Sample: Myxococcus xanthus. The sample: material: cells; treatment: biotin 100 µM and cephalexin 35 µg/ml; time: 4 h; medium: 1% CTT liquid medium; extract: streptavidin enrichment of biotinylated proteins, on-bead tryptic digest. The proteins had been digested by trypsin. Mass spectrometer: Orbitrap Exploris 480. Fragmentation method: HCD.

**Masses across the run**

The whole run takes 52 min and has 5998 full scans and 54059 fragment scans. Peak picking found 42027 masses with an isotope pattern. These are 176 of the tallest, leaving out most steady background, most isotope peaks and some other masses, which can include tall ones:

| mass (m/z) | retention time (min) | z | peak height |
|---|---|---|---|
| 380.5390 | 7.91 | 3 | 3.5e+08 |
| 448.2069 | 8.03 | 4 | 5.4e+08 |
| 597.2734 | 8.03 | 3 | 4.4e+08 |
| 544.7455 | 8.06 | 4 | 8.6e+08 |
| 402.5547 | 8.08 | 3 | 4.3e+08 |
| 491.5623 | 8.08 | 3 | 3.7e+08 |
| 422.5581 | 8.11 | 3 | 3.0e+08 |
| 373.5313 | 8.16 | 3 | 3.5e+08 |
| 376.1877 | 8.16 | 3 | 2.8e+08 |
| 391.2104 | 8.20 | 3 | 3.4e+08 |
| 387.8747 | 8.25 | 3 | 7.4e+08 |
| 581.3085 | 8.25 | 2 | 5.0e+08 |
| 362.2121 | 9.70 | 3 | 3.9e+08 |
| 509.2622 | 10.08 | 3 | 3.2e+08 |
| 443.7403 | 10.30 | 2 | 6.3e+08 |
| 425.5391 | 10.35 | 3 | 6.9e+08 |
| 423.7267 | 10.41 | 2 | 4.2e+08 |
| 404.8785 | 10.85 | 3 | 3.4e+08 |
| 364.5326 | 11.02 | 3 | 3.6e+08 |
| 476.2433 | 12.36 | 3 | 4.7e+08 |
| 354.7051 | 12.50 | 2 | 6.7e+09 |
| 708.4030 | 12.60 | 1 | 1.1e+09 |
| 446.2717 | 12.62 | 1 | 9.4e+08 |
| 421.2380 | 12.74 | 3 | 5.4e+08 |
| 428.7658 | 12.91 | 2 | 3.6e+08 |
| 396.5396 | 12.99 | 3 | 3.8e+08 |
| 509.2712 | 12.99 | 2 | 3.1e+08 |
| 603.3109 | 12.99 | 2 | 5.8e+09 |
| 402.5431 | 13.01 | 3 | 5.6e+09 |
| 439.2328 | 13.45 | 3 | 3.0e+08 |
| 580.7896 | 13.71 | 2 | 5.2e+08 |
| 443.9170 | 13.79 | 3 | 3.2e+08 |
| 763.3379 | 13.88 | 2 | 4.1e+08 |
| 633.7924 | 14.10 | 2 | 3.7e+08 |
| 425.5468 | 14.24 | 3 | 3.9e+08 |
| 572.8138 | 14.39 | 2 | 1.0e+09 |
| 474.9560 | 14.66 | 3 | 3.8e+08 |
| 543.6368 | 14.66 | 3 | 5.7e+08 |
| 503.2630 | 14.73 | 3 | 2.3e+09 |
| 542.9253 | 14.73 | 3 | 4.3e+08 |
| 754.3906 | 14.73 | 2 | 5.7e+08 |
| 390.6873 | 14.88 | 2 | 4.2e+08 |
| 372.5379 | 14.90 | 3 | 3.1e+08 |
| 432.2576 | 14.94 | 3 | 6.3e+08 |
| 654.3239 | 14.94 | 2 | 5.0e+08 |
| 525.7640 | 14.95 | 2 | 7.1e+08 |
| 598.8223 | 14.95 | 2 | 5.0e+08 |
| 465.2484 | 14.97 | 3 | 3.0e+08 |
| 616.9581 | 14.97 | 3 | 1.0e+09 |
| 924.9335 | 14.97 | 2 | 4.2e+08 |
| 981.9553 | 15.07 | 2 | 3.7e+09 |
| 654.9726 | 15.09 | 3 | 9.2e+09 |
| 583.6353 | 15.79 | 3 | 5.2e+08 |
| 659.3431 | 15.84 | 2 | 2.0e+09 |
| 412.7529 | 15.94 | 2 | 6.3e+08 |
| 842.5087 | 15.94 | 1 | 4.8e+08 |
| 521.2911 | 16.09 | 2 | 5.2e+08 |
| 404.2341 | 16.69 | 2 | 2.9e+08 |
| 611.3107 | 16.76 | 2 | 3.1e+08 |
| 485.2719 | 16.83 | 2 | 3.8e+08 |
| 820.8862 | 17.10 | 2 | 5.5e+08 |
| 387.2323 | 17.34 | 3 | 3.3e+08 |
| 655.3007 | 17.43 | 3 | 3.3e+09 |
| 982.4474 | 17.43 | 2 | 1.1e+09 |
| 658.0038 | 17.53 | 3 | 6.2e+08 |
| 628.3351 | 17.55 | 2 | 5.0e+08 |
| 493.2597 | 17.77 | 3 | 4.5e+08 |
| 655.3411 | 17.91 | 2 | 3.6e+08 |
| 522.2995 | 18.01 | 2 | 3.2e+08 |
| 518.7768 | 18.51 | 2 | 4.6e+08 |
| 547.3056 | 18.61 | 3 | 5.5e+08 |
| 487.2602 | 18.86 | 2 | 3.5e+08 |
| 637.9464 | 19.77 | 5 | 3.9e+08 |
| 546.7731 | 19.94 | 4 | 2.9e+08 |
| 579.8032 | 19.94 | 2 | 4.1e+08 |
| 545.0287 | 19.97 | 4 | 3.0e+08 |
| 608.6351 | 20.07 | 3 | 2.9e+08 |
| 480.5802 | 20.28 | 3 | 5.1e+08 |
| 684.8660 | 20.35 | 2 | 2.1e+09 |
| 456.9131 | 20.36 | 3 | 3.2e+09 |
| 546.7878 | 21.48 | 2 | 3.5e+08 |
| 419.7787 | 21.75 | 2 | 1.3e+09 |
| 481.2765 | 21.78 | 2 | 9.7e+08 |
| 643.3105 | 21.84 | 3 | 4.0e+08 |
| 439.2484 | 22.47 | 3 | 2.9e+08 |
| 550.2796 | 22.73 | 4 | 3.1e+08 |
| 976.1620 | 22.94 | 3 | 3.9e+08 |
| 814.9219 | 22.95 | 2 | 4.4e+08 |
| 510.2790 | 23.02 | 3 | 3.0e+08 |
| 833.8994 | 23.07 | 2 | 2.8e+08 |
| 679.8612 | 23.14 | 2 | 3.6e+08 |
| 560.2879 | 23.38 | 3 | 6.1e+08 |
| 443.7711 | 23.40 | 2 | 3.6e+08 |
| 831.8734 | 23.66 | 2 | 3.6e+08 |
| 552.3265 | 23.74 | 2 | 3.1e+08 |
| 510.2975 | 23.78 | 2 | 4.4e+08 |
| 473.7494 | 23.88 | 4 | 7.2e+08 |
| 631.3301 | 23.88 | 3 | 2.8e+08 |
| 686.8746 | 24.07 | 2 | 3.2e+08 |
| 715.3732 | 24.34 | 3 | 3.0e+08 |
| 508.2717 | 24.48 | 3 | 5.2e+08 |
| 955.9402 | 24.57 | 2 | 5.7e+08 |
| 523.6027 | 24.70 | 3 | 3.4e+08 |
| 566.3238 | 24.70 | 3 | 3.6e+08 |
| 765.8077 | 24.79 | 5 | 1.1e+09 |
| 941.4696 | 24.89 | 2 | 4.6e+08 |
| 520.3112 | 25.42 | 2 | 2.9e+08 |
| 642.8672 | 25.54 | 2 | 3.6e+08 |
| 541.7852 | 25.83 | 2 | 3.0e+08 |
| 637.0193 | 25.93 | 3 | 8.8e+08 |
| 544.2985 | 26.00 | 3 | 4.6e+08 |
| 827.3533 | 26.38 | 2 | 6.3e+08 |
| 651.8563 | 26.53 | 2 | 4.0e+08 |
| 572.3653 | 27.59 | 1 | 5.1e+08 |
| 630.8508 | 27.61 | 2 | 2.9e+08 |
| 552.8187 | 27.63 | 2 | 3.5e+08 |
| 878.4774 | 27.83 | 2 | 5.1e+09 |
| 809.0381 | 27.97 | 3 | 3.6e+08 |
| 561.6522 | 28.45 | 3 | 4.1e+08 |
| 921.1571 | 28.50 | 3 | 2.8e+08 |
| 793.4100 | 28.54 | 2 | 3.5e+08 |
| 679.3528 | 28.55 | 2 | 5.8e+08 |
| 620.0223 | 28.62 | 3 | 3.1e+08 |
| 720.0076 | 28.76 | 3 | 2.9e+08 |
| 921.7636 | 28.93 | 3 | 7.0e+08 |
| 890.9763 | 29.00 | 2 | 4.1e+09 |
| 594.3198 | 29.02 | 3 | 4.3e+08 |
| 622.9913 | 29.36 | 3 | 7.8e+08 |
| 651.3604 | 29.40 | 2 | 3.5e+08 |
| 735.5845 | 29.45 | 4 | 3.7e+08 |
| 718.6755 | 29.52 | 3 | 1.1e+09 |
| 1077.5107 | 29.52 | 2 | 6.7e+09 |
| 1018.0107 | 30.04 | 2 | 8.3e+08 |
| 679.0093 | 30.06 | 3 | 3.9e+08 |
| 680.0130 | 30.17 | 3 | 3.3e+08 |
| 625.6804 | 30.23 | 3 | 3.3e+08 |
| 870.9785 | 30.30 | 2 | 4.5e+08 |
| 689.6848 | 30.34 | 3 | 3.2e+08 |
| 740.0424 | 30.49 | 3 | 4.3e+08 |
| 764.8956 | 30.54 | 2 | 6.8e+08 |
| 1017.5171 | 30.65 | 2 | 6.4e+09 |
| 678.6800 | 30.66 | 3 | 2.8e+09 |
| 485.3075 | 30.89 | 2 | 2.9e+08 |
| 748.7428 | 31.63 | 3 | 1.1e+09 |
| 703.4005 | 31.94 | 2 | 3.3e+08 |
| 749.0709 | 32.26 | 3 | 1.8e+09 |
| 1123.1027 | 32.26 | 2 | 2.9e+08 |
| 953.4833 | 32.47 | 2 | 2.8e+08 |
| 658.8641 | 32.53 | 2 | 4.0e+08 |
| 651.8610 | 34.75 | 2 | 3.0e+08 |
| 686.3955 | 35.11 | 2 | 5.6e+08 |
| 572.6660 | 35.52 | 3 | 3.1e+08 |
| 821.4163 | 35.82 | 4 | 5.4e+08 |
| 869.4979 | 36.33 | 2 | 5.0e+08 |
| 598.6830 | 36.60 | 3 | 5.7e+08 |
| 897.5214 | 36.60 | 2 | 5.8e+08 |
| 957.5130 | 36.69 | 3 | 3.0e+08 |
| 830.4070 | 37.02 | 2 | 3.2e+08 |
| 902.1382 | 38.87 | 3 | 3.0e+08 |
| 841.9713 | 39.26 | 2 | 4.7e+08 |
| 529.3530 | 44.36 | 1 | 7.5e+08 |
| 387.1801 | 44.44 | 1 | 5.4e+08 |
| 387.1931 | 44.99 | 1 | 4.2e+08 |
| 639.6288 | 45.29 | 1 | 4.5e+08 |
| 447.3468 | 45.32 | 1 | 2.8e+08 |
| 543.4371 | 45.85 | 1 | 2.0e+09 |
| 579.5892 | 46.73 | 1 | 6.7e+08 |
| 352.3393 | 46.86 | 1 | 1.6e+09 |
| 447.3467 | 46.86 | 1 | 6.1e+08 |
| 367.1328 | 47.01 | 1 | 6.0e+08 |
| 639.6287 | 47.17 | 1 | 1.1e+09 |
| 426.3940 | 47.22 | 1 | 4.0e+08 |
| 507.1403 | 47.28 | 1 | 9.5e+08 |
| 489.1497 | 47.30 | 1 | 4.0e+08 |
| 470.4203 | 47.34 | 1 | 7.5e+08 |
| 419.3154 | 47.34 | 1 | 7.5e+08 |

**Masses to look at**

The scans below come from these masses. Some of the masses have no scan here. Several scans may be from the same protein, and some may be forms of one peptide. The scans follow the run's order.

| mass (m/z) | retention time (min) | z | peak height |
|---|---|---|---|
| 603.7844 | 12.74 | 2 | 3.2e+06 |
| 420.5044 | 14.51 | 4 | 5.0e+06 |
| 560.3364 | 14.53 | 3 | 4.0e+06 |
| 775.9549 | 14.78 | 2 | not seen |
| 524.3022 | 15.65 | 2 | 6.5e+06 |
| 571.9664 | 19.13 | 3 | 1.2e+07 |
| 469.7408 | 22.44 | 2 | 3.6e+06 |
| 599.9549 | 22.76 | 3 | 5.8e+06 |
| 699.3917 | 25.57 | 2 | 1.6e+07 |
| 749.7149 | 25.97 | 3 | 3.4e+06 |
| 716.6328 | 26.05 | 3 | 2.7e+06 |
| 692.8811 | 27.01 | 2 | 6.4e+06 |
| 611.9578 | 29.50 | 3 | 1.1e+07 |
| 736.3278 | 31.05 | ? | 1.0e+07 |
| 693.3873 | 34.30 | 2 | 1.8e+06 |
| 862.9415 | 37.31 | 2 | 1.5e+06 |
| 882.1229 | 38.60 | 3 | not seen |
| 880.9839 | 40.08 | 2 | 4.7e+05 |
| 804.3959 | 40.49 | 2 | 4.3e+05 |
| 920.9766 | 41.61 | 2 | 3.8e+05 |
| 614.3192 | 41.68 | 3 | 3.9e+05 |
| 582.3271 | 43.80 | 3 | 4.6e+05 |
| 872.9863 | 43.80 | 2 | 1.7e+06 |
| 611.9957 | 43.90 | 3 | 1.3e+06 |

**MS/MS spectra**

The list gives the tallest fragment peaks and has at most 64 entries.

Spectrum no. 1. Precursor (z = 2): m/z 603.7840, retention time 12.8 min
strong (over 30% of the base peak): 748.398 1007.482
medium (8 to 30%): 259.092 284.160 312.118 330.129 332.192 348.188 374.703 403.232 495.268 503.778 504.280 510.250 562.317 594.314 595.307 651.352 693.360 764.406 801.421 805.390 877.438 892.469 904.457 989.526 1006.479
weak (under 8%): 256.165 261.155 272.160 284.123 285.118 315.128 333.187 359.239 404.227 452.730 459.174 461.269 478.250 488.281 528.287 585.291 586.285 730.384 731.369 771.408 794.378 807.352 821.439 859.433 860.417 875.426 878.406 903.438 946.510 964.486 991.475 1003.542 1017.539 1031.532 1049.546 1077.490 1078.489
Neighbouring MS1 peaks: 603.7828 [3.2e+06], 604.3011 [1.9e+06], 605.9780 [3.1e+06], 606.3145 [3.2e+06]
Peaks accounted for: 332.192 (y3 +GQK), 403.232 (y4 +A), 504.280 (y5 +T), 651.352 (y6 +F), 748.398 (y7 +P), 374.703 (y7^2+), 877.438 (y8 +E), 1006.479 (y9 +E), 330.129 (b3 +EAE), 459.174 (b4 +E), 730.384 (y7-H2O), 731.369 (y7-NH3), 859.433 (y8-H2O), 860.417 (y8-NH3), 312.118 (b3-H2O)
Matches:
1. EAEEPFTAGQK (confidence 0.99)
Apparently also in the isolation window: TVDQAMTISNK, 2+, precursor 604.30. Ions: 261.155 (y2), 348.188 (y3), 461.269 (y4), 562.317 (y5), 693.360 (y6), 1007.482 (y9)

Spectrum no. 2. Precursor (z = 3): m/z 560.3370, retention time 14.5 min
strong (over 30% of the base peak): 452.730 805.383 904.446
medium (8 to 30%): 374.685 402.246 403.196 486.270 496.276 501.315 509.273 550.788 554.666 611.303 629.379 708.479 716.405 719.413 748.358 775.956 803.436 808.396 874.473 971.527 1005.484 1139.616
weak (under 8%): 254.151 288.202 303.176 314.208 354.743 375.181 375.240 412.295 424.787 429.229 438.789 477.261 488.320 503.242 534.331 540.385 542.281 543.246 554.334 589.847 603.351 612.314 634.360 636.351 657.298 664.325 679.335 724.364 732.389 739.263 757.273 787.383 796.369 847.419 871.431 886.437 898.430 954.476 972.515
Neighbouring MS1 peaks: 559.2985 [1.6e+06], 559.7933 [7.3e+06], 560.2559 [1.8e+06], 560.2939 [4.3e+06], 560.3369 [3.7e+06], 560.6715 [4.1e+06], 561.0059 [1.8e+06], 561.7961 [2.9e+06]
Peaks accounted for: 303.176 (y2 +QR), 402.246 (y3 +V), 501.315 (y4 +V), 629.379 (y5 +Q), 716.405 (y6 +S), 803.436 (y7 +S), 874.473 (y8 +A), 971.527 (y9 +P), 486.270 (y9^2+), 1139.616 (y11 +PA), 634.360 (y12^2+ +K), 719.413 (y14^2+ +GL), 775.956 (y15^2+ +L), 412.295 (b4), 540.385 (b5 +K), 708.479 (b7 +PA), 354.743 (b7^2+), 438.789 (b9^2+ +PA), 589.847 (b12^2+ +SSQ), 429.229 (y8-NH3^2+), 477.261 (y9-H2O^2+), 554.334 (prec-H2O^3+), 554.666 (prec-NH3^3+)
Matches:
1. KLGLKPAPASSQVVQR (confidence 0.99)
Apparently also in the isolation window: LTGDEDLTVR, 2+, precursor 559.79. Ions: 488.320 (y4), 732.389 (y6), 847.419 (y7), 1005.484 (y9)

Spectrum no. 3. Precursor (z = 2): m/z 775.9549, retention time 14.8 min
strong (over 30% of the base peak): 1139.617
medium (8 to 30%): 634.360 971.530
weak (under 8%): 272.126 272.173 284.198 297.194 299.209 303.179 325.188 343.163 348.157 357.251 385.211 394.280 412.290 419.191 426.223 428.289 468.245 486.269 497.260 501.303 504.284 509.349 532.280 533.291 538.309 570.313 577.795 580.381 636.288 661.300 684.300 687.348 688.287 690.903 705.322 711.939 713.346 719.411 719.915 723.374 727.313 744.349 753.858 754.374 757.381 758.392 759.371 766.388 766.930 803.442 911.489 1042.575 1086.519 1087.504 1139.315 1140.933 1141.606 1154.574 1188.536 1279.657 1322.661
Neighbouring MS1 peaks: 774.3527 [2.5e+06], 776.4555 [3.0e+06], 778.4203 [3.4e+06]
Against scan 2, this peptide measures about 128.09 Da lighter. Recurring here: that scan's y2, y7, y9, y9^2+, y11, y12^2+ and y14^2+. Shifted by that mass: that scan's b4 to 284.198 (b3 here), b5 to 412.290 (b4 here), b7 to 580.381 (b6 here).
Peaks accounted for: 303.179 (y2 +QR), 803.442 (y7), 971.530 (y9 +PA), 486.269 (y9^2+), 1042.575 (y10 +A), 1139.617 (y11 +P), 570.313 (y11^2+), 634.360 (y12^2+ +K), 690.903 (y13^2+ +L), 719.411 (y14^2+ +G), 284.198 (b3 +LGL), 412.290 (b4 +K), 509.349 (b5 +P), 580.381 (b6 +A), 394.280 (b4-H2O), 297.194 (int KPA), 299.209 (int GLK), 343.163 (int PASS), 719.915 (y14^2+ iso1)
Matches:
1. LGLKPAPASSQVVQR (confidence 0.99)

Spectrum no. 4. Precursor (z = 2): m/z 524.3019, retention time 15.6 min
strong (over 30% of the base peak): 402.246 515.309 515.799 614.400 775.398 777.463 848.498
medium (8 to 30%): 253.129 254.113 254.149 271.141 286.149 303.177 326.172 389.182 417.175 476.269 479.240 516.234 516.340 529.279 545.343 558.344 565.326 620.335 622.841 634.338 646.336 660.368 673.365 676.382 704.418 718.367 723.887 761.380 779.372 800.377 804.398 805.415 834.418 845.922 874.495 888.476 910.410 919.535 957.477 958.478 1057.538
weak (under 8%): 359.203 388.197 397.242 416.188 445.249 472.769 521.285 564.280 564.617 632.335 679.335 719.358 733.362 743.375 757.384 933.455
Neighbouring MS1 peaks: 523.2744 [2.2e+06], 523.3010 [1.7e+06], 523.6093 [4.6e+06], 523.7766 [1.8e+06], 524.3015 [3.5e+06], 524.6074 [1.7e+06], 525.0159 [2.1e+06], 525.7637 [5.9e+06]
Peaks accounted for: 303.177 (y2 +QR), 402.246 (y3 +V), 614.400 (y5 +VI), 777.463 (y6 +Y), 848.498 (y7 +A), 919.535 (y8 +A), 271.141 (b3 +QAA), 286.149 (y2-NH3), 253.129 (b3-H2O), 254.113 (b3-NH3), 416.188 (b4-H2O), 417.175 (b4-NH3)
Matches:
1. QAAYVIVQR (confidence 0.99)

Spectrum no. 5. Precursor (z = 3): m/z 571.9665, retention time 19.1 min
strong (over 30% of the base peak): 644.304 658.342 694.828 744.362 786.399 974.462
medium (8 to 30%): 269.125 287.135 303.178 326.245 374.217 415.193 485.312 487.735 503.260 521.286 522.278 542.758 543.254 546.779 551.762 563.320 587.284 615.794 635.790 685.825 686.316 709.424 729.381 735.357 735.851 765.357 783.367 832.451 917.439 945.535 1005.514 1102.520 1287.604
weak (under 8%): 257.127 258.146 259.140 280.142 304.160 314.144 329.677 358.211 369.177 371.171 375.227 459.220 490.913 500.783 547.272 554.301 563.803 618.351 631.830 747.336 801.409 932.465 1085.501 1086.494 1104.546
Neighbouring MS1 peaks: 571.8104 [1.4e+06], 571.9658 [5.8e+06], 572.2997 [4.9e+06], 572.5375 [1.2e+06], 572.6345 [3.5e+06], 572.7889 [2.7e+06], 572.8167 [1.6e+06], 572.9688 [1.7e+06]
Peaks accounted for: 303.178 (y2 +QR), 374.217 (y3 +A), 521.286 (y4 +F), 658.342 (y5 +H), 329.677 (y5^2+), 729.381 (y6 +A), 786.399 (y7 +G), 917.439 (y8 +M), 459.220 (y8^2+), 974.462 (y9 +G), 487.735 (y9^2+), 1102.520 (y10 +Q), 551.762 (y10^2+), 587.284 (y11^2+ +A), 615.794 (y12^2+ +G), 1287.604 (y13 +G), 644.304 (y13^2+), 694.828 (y14^2+ +T), 744.362 (y15^2+ +V), 326.245 (b3 +IIV), 1085.501 (y10-NH3), 543.254 (y10-NH3^2+), 635.790 (y13-NH3^2+), 685.825 (y14-H2O^2+), 686.316 (y14-NH3^2+), 735.357 (y15-H2O^2+), 735.851 (y15-NH3^2+), 257.127 (int GAQ), 258.146 (int VTG), 287.135 (int TGGA), 314.144 (int GGAQ)
Matches:
1. IIVTGGAQGMGAHFAQR (confidence 0.99)

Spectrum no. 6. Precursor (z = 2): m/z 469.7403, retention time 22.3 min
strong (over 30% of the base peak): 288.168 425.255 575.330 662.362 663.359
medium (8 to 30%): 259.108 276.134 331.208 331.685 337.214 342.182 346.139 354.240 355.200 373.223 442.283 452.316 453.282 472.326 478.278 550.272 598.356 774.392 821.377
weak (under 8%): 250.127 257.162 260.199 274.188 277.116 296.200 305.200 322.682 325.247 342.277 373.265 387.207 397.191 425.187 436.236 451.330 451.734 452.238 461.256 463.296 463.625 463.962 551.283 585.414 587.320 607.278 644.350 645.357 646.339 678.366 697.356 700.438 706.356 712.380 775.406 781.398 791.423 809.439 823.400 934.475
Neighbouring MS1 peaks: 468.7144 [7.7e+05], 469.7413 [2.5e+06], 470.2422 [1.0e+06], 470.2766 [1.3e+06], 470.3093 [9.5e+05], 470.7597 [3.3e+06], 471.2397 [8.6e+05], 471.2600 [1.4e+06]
Peaks accounted for: 274.188 (y2 +VR), 331.208 (y3 +G), 478.278 (y4 +F), 575.330 (y5 +P), 288.168 (y5^2+), 662.362 (y6 +S), 331.685 (y6^2+), 809.439 (y7 +F), 277.116 (b2 +EF), 257.162 (y2-NH3), 461.256 (y4-NH3), 644.350 (y6-H2O), 322.682 (y6-H2O^2+), 791.423 (y7-H2O), 259.108 (b2-H2O), 346.139 (b3-H2O)
Matches:
1. EFSPFGVR (confidence 0.99)
Apparently also in the isolation window: TRYEGVDLVVVR, 3+, precursor 469.26. Ions: 472.326 (y4), 700.438 (y6), 706.356 (b6), 821.377 (b7)

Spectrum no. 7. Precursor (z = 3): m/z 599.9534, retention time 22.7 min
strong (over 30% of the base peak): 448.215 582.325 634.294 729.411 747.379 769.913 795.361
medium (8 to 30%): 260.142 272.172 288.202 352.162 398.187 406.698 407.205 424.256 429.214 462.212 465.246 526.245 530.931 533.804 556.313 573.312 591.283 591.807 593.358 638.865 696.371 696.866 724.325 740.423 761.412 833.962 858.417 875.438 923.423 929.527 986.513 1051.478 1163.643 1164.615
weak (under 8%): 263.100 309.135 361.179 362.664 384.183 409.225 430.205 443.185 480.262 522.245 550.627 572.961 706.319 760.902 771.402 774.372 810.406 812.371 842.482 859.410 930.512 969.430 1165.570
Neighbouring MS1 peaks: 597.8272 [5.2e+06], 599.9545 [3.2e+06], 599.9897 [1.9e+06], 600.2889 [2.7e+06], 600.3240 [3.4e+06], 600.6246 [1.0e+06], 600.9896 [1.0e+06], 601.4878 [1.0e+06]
Peaks accounted for: 361.179 (y3 +DAR), 448.215 (y4 +S), 634.294 (y5 +W), 747.379 (y6 +L), 875.438 (y7 +Q), 352.162 (b3 +VDH), 465.246 (b4 +I), 724.325 (b7 +GSD), 362.664 (b7^2+), 795.361 (b8 +A), 398.187 (b8^2+), 923.423 (b9 +Q), 462.212 (b9^2+), 1051.478 (b10 +Q), 526.245 (b10^2+), 812.371 (b15^2+), 430.205 (y4-H2O), 309.135 (y5-NH3^2+), 858.417 (y7-NH3), 429.214 (y7-H2O^2+), 591.283 (b6-H2O), 706.319 (b7-H2O), 443.185 (int DAQQ)
Matches:
1. VDHIGSDAQQLWSDAR (confidence 0.99)

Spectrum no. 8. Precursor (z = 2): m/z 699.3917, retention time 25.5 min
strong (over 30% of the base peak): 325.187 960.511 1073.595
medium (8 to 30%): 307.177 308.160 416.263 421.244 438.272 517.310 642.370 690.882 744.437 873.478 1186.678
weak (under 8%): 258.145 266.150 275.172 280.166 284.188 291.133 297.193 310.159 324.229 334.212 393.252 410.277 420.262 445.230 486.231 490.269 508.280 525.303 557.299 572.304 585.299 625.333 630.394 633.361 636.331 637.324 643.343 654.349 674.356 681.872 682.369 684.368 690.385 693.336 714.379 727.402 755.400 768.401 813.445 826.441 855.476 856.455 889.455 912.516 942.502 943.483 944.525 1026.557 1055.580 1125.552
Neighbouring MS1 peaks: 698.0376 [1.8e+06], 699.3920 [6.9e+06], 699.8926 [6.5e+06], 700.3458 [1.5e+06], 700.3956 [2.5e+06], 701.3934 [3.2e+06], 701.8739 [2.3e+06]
Peaks accounted for: 416.263 (y4), 517.310 (y5 +T), 630.394 (y6 +L), 744.437 (y7 +N), 873.478 (y8 +E), 960.511 (y9 +S), 1073.595 (y10 +L), 1186.678 (y11 +I), 642.370 (y12^2+ +P), 325.187 (b3 +NPI), 438.272 (b4 +L), 525.303 (b5 +S), 654.349 (b6 +E), 855.476 (y8-H2O), 856.455 (y8-NH3), 942.502 (y9-H2O), 943.483 (y9-NH3), 1055.580 (y10-H2O), 633.361 (y12-H2O^2+), 307.177 (b3-H2O), 308.160 (b3-NH3), 420.262 (b4-H2O), 421.244 (b4-NH3), 508.280 (b5-NH3), 636.331 (b6-H2O), 637.324 (b6-NH3), 297.193 (a3), 410.277 (a4), 690.385 (prec-H2O^2+), 690.882 (prec-NH3^2+), 324.229 (int PIL)
Matches:
1. NPILSENLTGLAR (confidence 0.99)

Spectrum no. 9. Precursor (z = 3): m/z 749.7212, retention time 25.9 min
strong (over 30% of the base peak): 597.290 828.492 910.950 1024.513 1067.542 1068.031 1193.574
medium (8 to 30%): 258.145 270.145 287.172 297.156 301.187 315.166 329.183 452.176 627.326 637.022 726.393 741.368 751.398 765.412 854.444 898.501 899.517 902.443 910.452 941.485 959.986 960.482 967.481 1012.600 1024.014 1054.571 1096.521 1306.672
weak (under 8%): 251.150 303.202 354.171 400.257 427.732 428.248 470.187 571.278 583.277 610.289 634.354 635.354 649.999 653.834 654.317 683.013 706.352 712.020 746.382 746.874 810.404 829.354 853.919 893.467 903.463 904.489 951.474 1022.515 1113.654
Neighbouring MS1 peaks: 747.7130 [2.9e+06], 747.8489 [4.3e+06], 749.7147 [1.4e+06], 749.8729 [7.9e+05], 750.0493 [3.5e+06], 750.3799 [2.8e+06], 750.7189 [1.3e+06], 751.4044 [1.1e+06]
Peaks accounted for: 571.278 (y4), 1096.521 (y9), 1193.574 (y10 +P), 597.290 (y10^2+), 653.834 (y11^2+ +L), 910.452 (y16^2+), 959.986 (y17^2+ +V), 1024.014 (y19^2+ +GA), 683.013 (y19^3+), 712.020 (y20^3+ +S), 258.145 (b3 +ISG), 329.183 (b4 +A), 428.248 (b5 +V), 941.485 (b10), 1054.571 (b11 +L), 951.474 (y17-NH3^2+), 765.412 (b16-H2O^2+), 301.187 (a4), 400.257 (a5), 315.166 (int SGAV), 960.482 (y17^2+ iso1), 1024.513 (y19^2+ iso1)
Matches:
1. ISGAVGTFAHLPPAVEEHVC[Carbamidomethyl]R (confidence 0.90)

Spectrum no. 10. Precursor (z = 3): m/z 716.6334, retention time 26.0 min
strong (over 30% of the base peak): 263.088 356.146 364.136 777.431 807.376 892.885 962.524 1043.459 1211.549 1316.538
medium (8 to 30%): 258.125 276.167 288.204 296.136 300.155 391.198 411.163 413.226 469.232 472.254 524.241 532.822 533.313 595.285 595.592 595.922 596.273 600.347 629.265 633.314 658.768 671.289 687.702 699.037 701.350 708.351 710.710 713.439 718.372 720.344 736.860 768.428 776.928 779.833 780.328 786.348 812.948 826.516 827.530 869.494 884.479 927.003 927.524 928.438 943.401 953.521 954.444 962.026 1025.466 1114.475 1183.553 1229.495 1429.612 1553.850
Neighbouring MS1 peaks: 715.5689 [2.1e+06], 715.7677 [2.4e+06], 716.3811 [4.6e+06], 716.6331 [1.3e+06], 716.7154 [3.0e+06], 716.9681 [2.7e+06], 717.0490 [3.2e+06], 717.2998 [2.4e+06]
Peaks accounted for: 276.167 (y2 +TR), 413.226 (y3 +H), 633.314 (y5 +GY), 720.344 (y6 +S), 807.376 (y7 +S), 954.444 (y8 +F), 1114.475 (y9 +C[Carbamidomethyl]), 1229.495 (y10 +D), 1316.538 (y11 +S), 658.768 (y11^2+), 1429.612 (y12 +I), 779.833 (y13^2+ +E), 892.885 (y15^2+ +PE), 595.592 (y15^3+), 943.401 (y16^2+ +T), 263.088 (b2 +MM), 364.136 (b3 +T), 356.146 (int PEE), 469.232 (int PEEI), 671.289 (int PEEISD), 595.922 (y15^3+ iso1), 780.328 (y13^2+ iso1)
Matches:
1. MMTPEEISDC[Carbamidomethyl]FSSGYHTR (confidence 0.99)
Apparently also in the isolation window: SHADLAPYIDHTLLKPEAR, 3+, precursor 716.38. Ions: 296.136 (b3), 411.163 (b4), 472.254 (y4), 595.285 (b6), 600.347 (y5), 826.516 (y7)

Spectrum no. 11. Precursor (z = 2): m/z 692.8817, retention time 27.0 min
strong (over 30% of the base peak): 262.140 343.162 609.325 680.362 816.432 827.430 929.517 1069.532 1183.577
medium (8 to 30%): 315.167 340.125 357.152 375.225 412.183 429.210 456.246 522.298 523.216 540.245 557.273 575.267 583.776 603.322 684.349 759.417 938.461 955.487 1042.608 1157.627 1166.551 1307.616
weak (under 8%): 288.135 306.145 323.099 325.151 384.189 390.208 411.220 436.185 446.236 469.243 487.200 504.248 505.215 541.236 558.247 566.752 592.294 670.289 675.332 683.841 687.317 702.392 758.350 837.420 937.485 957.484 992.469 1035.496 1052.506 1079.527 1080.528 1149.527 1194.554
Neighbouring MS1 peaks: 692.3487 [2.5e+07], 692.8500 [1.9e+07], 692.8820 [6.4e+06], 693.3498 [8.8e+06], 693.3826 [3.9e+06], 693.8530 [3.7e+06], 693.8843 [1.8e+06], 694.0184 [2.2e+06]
Peaks accounted for: 390.208 (y3 +SQR), 504.248 (y4 +N), 603.322 (y5 +V), 702.392 (y6 +V), 759.417 (y7 +G), 816.432 (y8 +G), 929.517 (y9 +L), 1042.608 (y10 +L), 1157.627 (y11 +D), 343.162 (b3 +NLD), 456.246 (b4 +L), 325.151 (b3-H2O), 609.325 (b6-NH3), 315.167 (a3)
Matches:
1. NLDLLGGVVNSQR (confidence 0.99)
Apparently also in the isolation window: SLNNQFASFIDK, 2+, precursor 692.35. Ions: 262.140 (y2), 375.225 (y3), 429.210 (b4), 557.273 (b5), 680.362 (y6), 827.430 (y7), 955.487 (y8), 1069.532 (y9), 1183.577 (y10)

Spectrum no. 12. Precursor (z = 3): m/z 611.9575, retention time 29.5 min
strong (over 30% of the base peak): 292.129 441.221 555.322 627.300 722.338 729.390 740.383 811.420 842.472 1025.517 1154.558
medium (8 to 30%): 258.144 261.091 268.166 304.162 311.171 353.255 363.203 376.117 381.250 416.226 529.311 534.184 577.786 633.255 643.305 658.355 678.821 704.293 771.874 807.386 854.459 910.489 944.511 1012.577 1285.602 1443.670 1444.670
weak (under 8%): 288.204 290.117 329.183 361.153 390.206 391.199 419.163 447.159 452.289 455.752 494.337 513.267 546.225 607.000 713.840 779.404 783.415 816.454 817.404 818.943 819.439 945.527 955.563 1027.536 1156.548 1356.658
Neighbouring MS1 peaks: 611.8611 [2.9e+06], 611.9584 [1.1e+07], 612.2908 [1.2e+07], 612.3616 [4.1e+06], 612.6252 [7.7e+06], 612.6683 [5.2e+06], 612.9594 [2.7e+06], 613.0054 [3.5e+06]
Peaks accounted for: 304.162 (y2 +ER), 441.221 (y3 +H), 627.300 (y4 +W), 740.383 (y5 +L), 811.420 (y6 +A), 910.489 (y7 +V), 455.752 (y7^2+), 1025.517 (y8 +D), 513.267 (y8^2+), 1154.558 (y9 +E), 577.786 (y9^2+), 1285.602 (y10 +M), 643.305 (y10^2+), 678.821 (y11^2+ +A), 1443.670 (y12 +S), 722.338 (y12^2+), 771.874 (y13^2+ +V), 807.386 (y14^2+ +A), 292.129 (b3 +GYA), 391.199 (b4 +V), 363.203 (a4), 258.144 (int AVS), 261.091 (int ME), 290.117 (int SAM), 329.183 (int AVSA), 376.117 (int MED), 419.163 (int SAME), 1444.670 (y12 iso1)
Matches:
1. GYAVSAMEDVALWHER (confidence 0.99)
Apparently also in the isolation window: LPGILAEIPGSR, 2+, precursor 611.86. Ions: 268.166 (b3), 381.250 (b4), 416.226 (y4), 494.337 (b5), 529.311 (y5), 658.355 (y6), 729.390 (y7), 842.472 (y8), 955.563 (y9), 1012.577 (y10)

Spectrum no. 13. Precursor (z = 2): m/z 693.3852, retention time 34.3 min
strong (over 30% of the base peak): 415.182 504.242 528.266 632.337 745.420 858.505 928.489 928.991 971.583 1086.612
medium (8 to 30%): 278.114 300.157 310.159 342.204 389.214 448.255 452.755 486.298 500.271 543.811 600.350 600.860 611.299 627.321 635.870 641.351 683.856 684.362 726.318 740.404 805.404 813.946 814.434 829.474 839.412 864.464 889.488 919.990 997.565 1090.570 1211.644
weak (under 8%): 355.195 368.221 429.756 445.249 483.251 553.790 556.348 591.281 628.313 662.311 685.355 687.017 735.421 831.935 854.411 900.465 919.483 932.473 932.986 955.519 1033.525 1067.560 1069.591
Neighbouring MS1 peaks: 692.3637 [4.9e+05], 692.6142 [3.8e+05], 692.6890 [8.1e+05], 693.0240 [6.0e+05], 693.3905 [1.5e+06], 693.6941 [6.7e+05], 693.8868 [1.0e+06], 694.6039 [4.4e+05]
Peaks accounted for: 389.214 (y3 +VDR), 504.242 (y4 +D), 632.337 (y5 +K), 745.420 (y6 +L), 858.505 (y7 +I), 429.756 (y7^2+), 971.583 (y8 +L), 486.298 (y8^2+), 1086.612 (y9 +D), 543.811 (y9^2+), 600.350 (y10^2+ +L), 635.870 (y11^2+ +A), 300.157 (b3 +DAL), 415.182 (b4 +D), 528.266 (b5 +L), 641.351 (b6 +I), 997.565 (b9 +LKD), 1211.644 (b11 +VD), 1069.591 (y9-NH3), 500.271 (a5), 342.204 (int LDL)
Matches:
1. DALDLILKDVDR (confidence 0.99)

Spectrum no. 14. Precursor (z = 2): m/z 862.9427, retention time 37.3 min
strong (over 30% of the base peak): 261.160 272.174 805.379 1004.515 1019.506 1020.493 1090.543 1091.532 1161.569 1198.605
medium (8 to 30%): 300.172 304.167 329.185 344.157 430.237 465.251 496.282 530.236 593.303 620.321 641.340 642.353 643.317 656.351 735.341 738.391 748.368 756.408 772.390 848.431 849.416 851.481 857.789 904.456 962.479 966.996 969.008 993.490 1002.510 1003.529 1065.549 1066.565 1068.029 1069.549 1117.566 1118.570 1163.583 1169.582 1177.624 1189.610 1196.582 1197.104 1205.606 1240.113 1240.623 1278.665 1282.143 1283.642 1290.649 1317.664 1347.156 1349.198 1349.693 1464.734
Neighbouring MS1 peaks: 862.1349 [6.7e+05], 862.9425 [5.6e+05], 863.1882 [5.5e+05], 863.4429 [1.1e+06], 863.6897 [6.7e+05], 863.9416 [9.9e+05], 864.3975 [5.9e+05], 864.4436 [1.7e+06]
Peaks accounted for: 620.321 (y5), 735.341 (y6 +D), 848.431 (y7 +L), 962.479 (y8 +N), 1019.506 (y9 +G), 1090.543 (y10 +A), 1161.569 (y11 +A), 1317.664 (y13 +GV), 1464.734 (y14 +F), 261.160 (b2 +LF), 465.251 (b4 +FG), 304.167 (int FGV)
Matches:
1. LFFGVAAGNLDSMLNR (confidence 0.99)

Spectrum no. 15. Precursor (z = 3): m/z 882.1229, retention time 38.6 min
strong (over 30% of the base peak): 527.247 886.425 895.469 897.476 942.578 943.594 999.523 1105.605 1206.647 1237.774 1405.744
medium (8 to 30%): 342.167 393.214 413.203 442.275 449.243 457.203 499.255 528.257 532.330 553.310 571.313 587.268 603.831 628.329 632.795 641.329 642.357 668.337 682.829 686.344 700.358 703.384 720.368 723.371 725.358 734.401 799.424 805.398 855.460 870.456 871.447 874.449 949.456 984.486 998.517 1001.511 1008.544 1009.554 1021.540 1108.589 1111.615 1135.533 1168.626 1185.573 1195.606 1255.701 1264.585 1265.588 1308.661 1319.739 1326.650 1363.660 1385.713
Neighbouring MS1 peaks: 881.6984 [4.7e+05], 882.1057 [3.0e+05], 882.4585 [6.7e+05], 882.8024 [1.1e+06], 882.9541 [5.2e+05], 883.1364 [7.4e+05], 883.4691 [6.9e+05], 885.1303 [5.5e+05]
Peaks accounted for: 642.357 (y6), 897.476 (y9 +PGT), 449.243 (y9^2+), 998.517 (y10 +T), 1111.615 (y11 +I), 1168.626 (y12 +G), 720.368 (b7), 949.456 (b10 +ASA), 1135.533 (b11 +W), 1264.585 (b12 +E), 1363.660 (b13 +V), 1265.588 (b12 iso1)
Matches:
1. APEPEPVASAWEVLGITPGTPLADAR (confidence 0.90)
Apparently also in the isolation window: LGETDAVIAGGAEAAITPLGLGGFSVMK, 3+, precursor 882.47. Ions: 587.268 (b6), 799.424 (b8), 870.456 (b9), 895.469 (y9), 1105.605 (y11), 1206.647 (y12), 1319.739 (y13), 1326.650 (b15)

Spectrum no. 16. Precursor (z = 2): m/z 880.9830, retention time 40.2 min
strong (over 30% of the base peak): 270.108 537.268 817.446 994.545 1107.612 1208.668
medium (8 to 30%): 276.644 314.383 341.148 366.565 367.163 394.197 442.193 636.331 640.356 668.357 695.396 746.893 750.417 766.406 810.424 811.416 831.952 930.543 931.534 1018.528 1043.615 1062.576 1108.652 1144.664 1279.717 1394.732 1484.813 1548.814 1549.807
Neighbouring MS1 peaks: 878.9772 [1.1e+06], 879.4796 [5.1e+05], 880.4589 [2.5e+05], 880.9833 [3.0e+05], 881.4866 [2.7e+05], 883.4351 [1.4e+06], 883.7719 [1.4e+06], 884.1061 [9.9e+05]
Peaks accounted for: 695.396 (y5), 810.424 (y6 +D), 994.545 (y8 +LA), 1107.612 (y9 +I), 1208.668 (y10 +T), 1279.717 (y11 +A), 640.356 (y11^2+), 1394.732 (y12 +D), 1548.814 (y14 +GP), 930.543 (y8-CH4SO), 1484.813 (y14-CH4SO), 766.406 (y14-NH3^2+), 636.331 (b7-H2O), 270.108 (int GPD), 341.148 (int GPDA), 1549.807 (y14 iso1)
Matches:
1. VIGPDATILADFM[Oxidation]LIR (confidence 0.99)

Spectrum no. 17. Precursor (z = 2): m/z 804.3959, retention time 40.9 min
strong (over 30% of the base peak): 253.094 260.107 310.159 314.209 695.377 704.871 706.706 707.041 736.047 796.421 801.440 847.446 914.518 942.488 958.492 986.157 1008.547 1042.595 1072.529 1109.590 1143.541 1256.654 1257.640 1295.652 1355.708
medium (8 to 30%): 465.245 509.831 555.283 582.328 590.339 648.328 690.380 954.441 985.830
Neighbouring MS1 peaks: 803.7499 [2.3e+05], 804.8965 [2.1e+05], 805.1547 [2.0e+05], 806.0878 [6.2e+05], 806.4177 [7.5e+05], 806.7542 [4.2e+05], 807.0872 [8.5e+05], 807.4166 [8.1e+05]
Peaks accounted for: 1072.529 (y8), 1143.541 (y9 +A), 1256.654 (y10 +I), 1355.708 (y11 +V), 253.094 (b2 +HD), 465.245 (b4 +VI), 796.421 (b7 +AFL)
Matches:
1. HDVIAFLTFMEER (confidence 0.90)

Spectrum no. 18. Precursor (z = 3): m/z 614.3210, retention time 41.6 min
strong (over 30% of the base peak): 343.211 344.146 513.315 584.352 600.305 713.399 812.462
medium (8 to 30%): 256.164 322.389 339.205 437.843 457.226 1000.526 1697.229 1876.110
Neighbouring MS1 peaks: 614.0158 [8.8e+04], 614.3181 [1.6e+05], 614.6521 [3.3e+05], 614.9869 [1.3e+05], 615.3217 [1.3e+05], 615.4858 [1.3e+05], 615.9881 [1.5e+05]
Peaks accounted for: 343.211 (y3 +APR), 513.315 (y5 +GL), 584.352 (y6 +A), 713.399 (y7 +E), 812.462 (y8 +V), 1000.526 (y10 +GM), 344.146 (b3 +DVE), 457.226 (b4 +L), 256.164 (int LAA), 339.205 (int GLAP)
Matches:
1. DVELAALEGMVEAGLAPR (confidence 0.90)

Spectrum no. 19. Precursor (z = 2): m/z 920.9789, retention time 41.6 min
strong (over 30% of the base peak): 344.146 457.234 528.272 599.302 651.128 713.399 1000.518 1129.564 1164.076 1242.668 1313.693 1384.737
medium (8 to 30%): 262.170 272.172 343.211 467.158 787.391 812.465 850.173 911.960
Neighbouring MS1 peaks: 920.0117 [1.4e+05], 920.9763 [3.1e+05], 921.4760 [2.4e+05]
The same neutral mass as scan 18, in a different charge state and at about the same time. The peaks in common include that scan's b3, b4, y3, y7, y8 and y10.
Peaks accounted for: 272.172 (y2 +PR), 343.211 (y3 +A), 713.399 (y7), 812.465 (y8 +V), 1000.518 (y10 +GM), 1129.564 (y11 +E), 1242.668 (y12 +L), 1313.693 (y13 +A), 1384.737 (y14 +A), 344.146 (b3 +DVE), 457.234 (b4 +L), 528.272 (b5 +A), 599.302 (b6 +A), 911.960 (prec-H2O^2+)
Matches:
1. DVELAALEGMVEAGLAPR (confidence 0.99)

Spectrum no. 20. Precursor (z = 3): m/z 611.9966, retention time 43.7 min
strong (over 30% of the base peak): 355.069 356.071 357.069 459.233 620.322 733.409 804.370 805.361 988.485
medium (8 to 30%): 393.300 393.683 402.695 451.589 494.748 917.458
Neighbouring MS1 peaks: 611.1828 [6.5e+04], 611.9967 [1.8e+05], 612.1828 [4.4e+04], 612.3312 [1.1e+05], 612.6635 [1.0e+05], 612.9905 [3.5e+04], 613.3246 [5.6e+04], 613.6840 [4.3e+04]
Peaks accounted for: 620.322 (y6), 733.409 (y7 +L), 804.370 (b7), 402.695 (b7^2+), 917.458 (b8 +L), 459.233 (b8^2+), 988.485 (b9 +A), 494.748 (b9^2+), 393.683 (b7-H2O^2+)
Matches:
1. HAEFFTALALLGSSIEK (confidence 0.90)

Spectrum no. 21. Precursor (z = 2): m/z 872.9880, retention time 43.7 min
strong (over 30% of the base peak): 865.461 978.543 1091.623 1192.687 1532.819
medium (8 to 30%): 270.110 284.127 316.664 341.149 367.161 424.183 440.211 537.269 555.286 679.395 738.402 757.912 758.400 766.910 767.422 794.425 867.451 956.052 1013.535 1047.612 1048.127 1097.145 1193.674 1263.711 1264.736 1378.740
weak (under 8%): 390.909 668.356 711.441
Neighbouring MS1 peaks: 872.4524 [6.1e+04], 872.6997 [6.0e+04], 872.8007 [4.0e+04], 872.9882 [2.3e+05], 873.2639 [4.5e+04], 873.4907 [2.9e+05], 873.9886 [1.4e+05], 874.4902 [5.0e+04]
Against scan 16, this peptide measures about 15.99 Da lighter. Shifted by that mass: scan 16's y5 to 679.395, y6 to 794.425, y8 to 978.543, y9 to 1091.623, y10 to 1192.687.
Peaks accounted for: 679.395 (y5), 794.425 (y6 +D), 865.461 (y7 +A), 978.543 (y8 +L), 1091.623 (y9 +I), 1192.687 (y10 +T), 1263.711 (y11 +A), 1378.740 (y12 +D), 738.402 (y13^2+ +P), 1532.819 (y14 +G), 766.910 (y14^2+), 767.422 (b8), 757.912 (y14-H2O^2+), 758.400 (y14-NH3^2+), 270.110 (int GPD)
Matches:
1. VIGPDATILADFMLIR (confidence 0.99)

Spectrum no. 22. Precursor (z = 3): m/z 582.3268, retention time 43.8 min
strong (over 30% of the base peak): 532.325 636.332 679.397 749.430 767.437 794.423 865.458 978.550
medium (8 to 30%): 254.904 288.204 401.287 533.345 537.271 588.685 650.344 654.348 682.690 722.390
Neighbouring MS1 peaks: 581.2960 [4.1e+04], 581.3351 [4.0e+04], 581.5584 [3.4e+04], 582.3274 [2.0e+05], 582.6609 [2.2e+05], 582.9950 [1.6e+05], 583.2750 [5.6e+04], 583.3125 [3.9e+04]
The same neutral mass as scan 21, in a different charge state and at about the same time. Recurring here: that scan's b8, y5, y6, y7 and y8.
Peaks accounted for: 288.204 (y2 +IR), 401.287 (y3 +L), 532.325 (y4 +M), 679.397 (y5 +F), 794.423 (y6 +D), 865.458 (y7 +A), 978.550 (y8 +L), 654.348 (b7), 767.437 (b8 +I), 636.332 (b7-H2O), 749.430 (b8-H2O)
Matches:
1. VIGPDATILADFMLIR (confidence 0.99)

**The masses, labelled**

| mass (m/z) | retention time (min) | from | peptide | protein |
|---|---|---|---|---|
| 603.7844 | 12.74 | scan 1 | EAEEPFTAGQK | purB |
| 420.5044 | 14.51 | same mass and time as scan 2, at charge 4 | KLGLKPAPASSQVVQR | purB |
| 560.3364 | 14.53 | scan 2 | KLGLKPAPASSQVVQR | purB |
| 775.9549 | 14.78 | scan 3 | LGLKPAPASSQVVQR | purB |
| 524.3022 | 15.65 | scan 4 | QAAYVIVQR | purB |
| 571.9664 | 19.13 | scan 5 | IIVTGGAQGMGAHFAQR | SDR family oxidoreductase (A0A7Y4JGF5) |
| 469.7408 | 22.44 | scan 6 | EFSPFGVR | SDR family oxidoreductase (A0A7Y4JGF5) |
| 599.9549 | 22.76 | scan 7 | VDHIGSDAQQLWSDAR | Uncharacterized protein (A0A7Y4MTA8) |
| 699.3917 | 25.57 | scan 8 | NPILSENLTGLAR | purB |
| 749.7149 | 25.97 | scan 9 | ISGAVGTFAHLPPAVEEHVC[Carbamidomethyl]R | purB |
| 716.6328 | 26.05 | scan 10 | MMTPEEISDC[Carbamidomethyl]FSSGYHTR | purB |
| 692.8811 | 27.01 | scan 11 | NLDLLGGVVNSQR | purB |
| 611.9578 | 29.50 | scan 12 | GYAVSAMEDVALWHER | purB |
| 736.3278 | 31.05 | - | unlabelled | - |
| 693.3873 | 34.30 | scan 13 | DALDLILKDVDR | purB |
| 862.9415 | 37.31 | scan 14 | LFFGVAAGNLDSMLNR | Radical SAM domain protein (Q1D120) |
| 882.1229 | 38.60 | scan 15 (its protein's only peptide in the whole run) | APEPEPVASAWEVLGITPGTPLADAR | Molecular chaperone DnaJ (A0AAE6FZR9) (rests on one peptide) |
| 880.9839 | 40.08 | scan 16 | VIGPDATILADFM[Oxidation]LIR | purB |
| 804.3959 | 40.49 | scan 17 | HDVIAFLTFMEER | purB |
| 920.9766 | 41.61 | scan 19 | DVELAALEGMVEAGLAPR | purB |
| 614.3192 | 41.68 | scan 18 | DVELAALEGMVEAGLAPR | purB |
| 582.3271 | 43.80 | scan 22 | VIGPDATILADFMLIR | purB |
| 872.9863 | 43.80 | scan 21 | VIGPDATILADFMLIR | purB |
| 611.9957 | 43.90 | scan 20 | HAEFFTALALLGSSIEK | purB |

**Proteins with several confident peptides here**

- Scans 1, 2, 3, 4, 8, 9, 10, 11, 12, 13, 16, 17, 18, 19, 20, 21 and 22: 14 peptides of Adenylosuccinate lyase (purB, Q1DAL5). These scans cover residues 25-42, 72-84, 112-123, 184-220, 223-239, 254-264, 274-286, 290-305, 315-330, 348-360, 373-381 and 406-423 of its 437 residues.
- Scans 5 and 6: 2 peptides of SDR family oxidoreductase (HNV28_06525, A0A7Y4JGF5). These scans cover residues 8-24 and 175-182 of its 248 residues.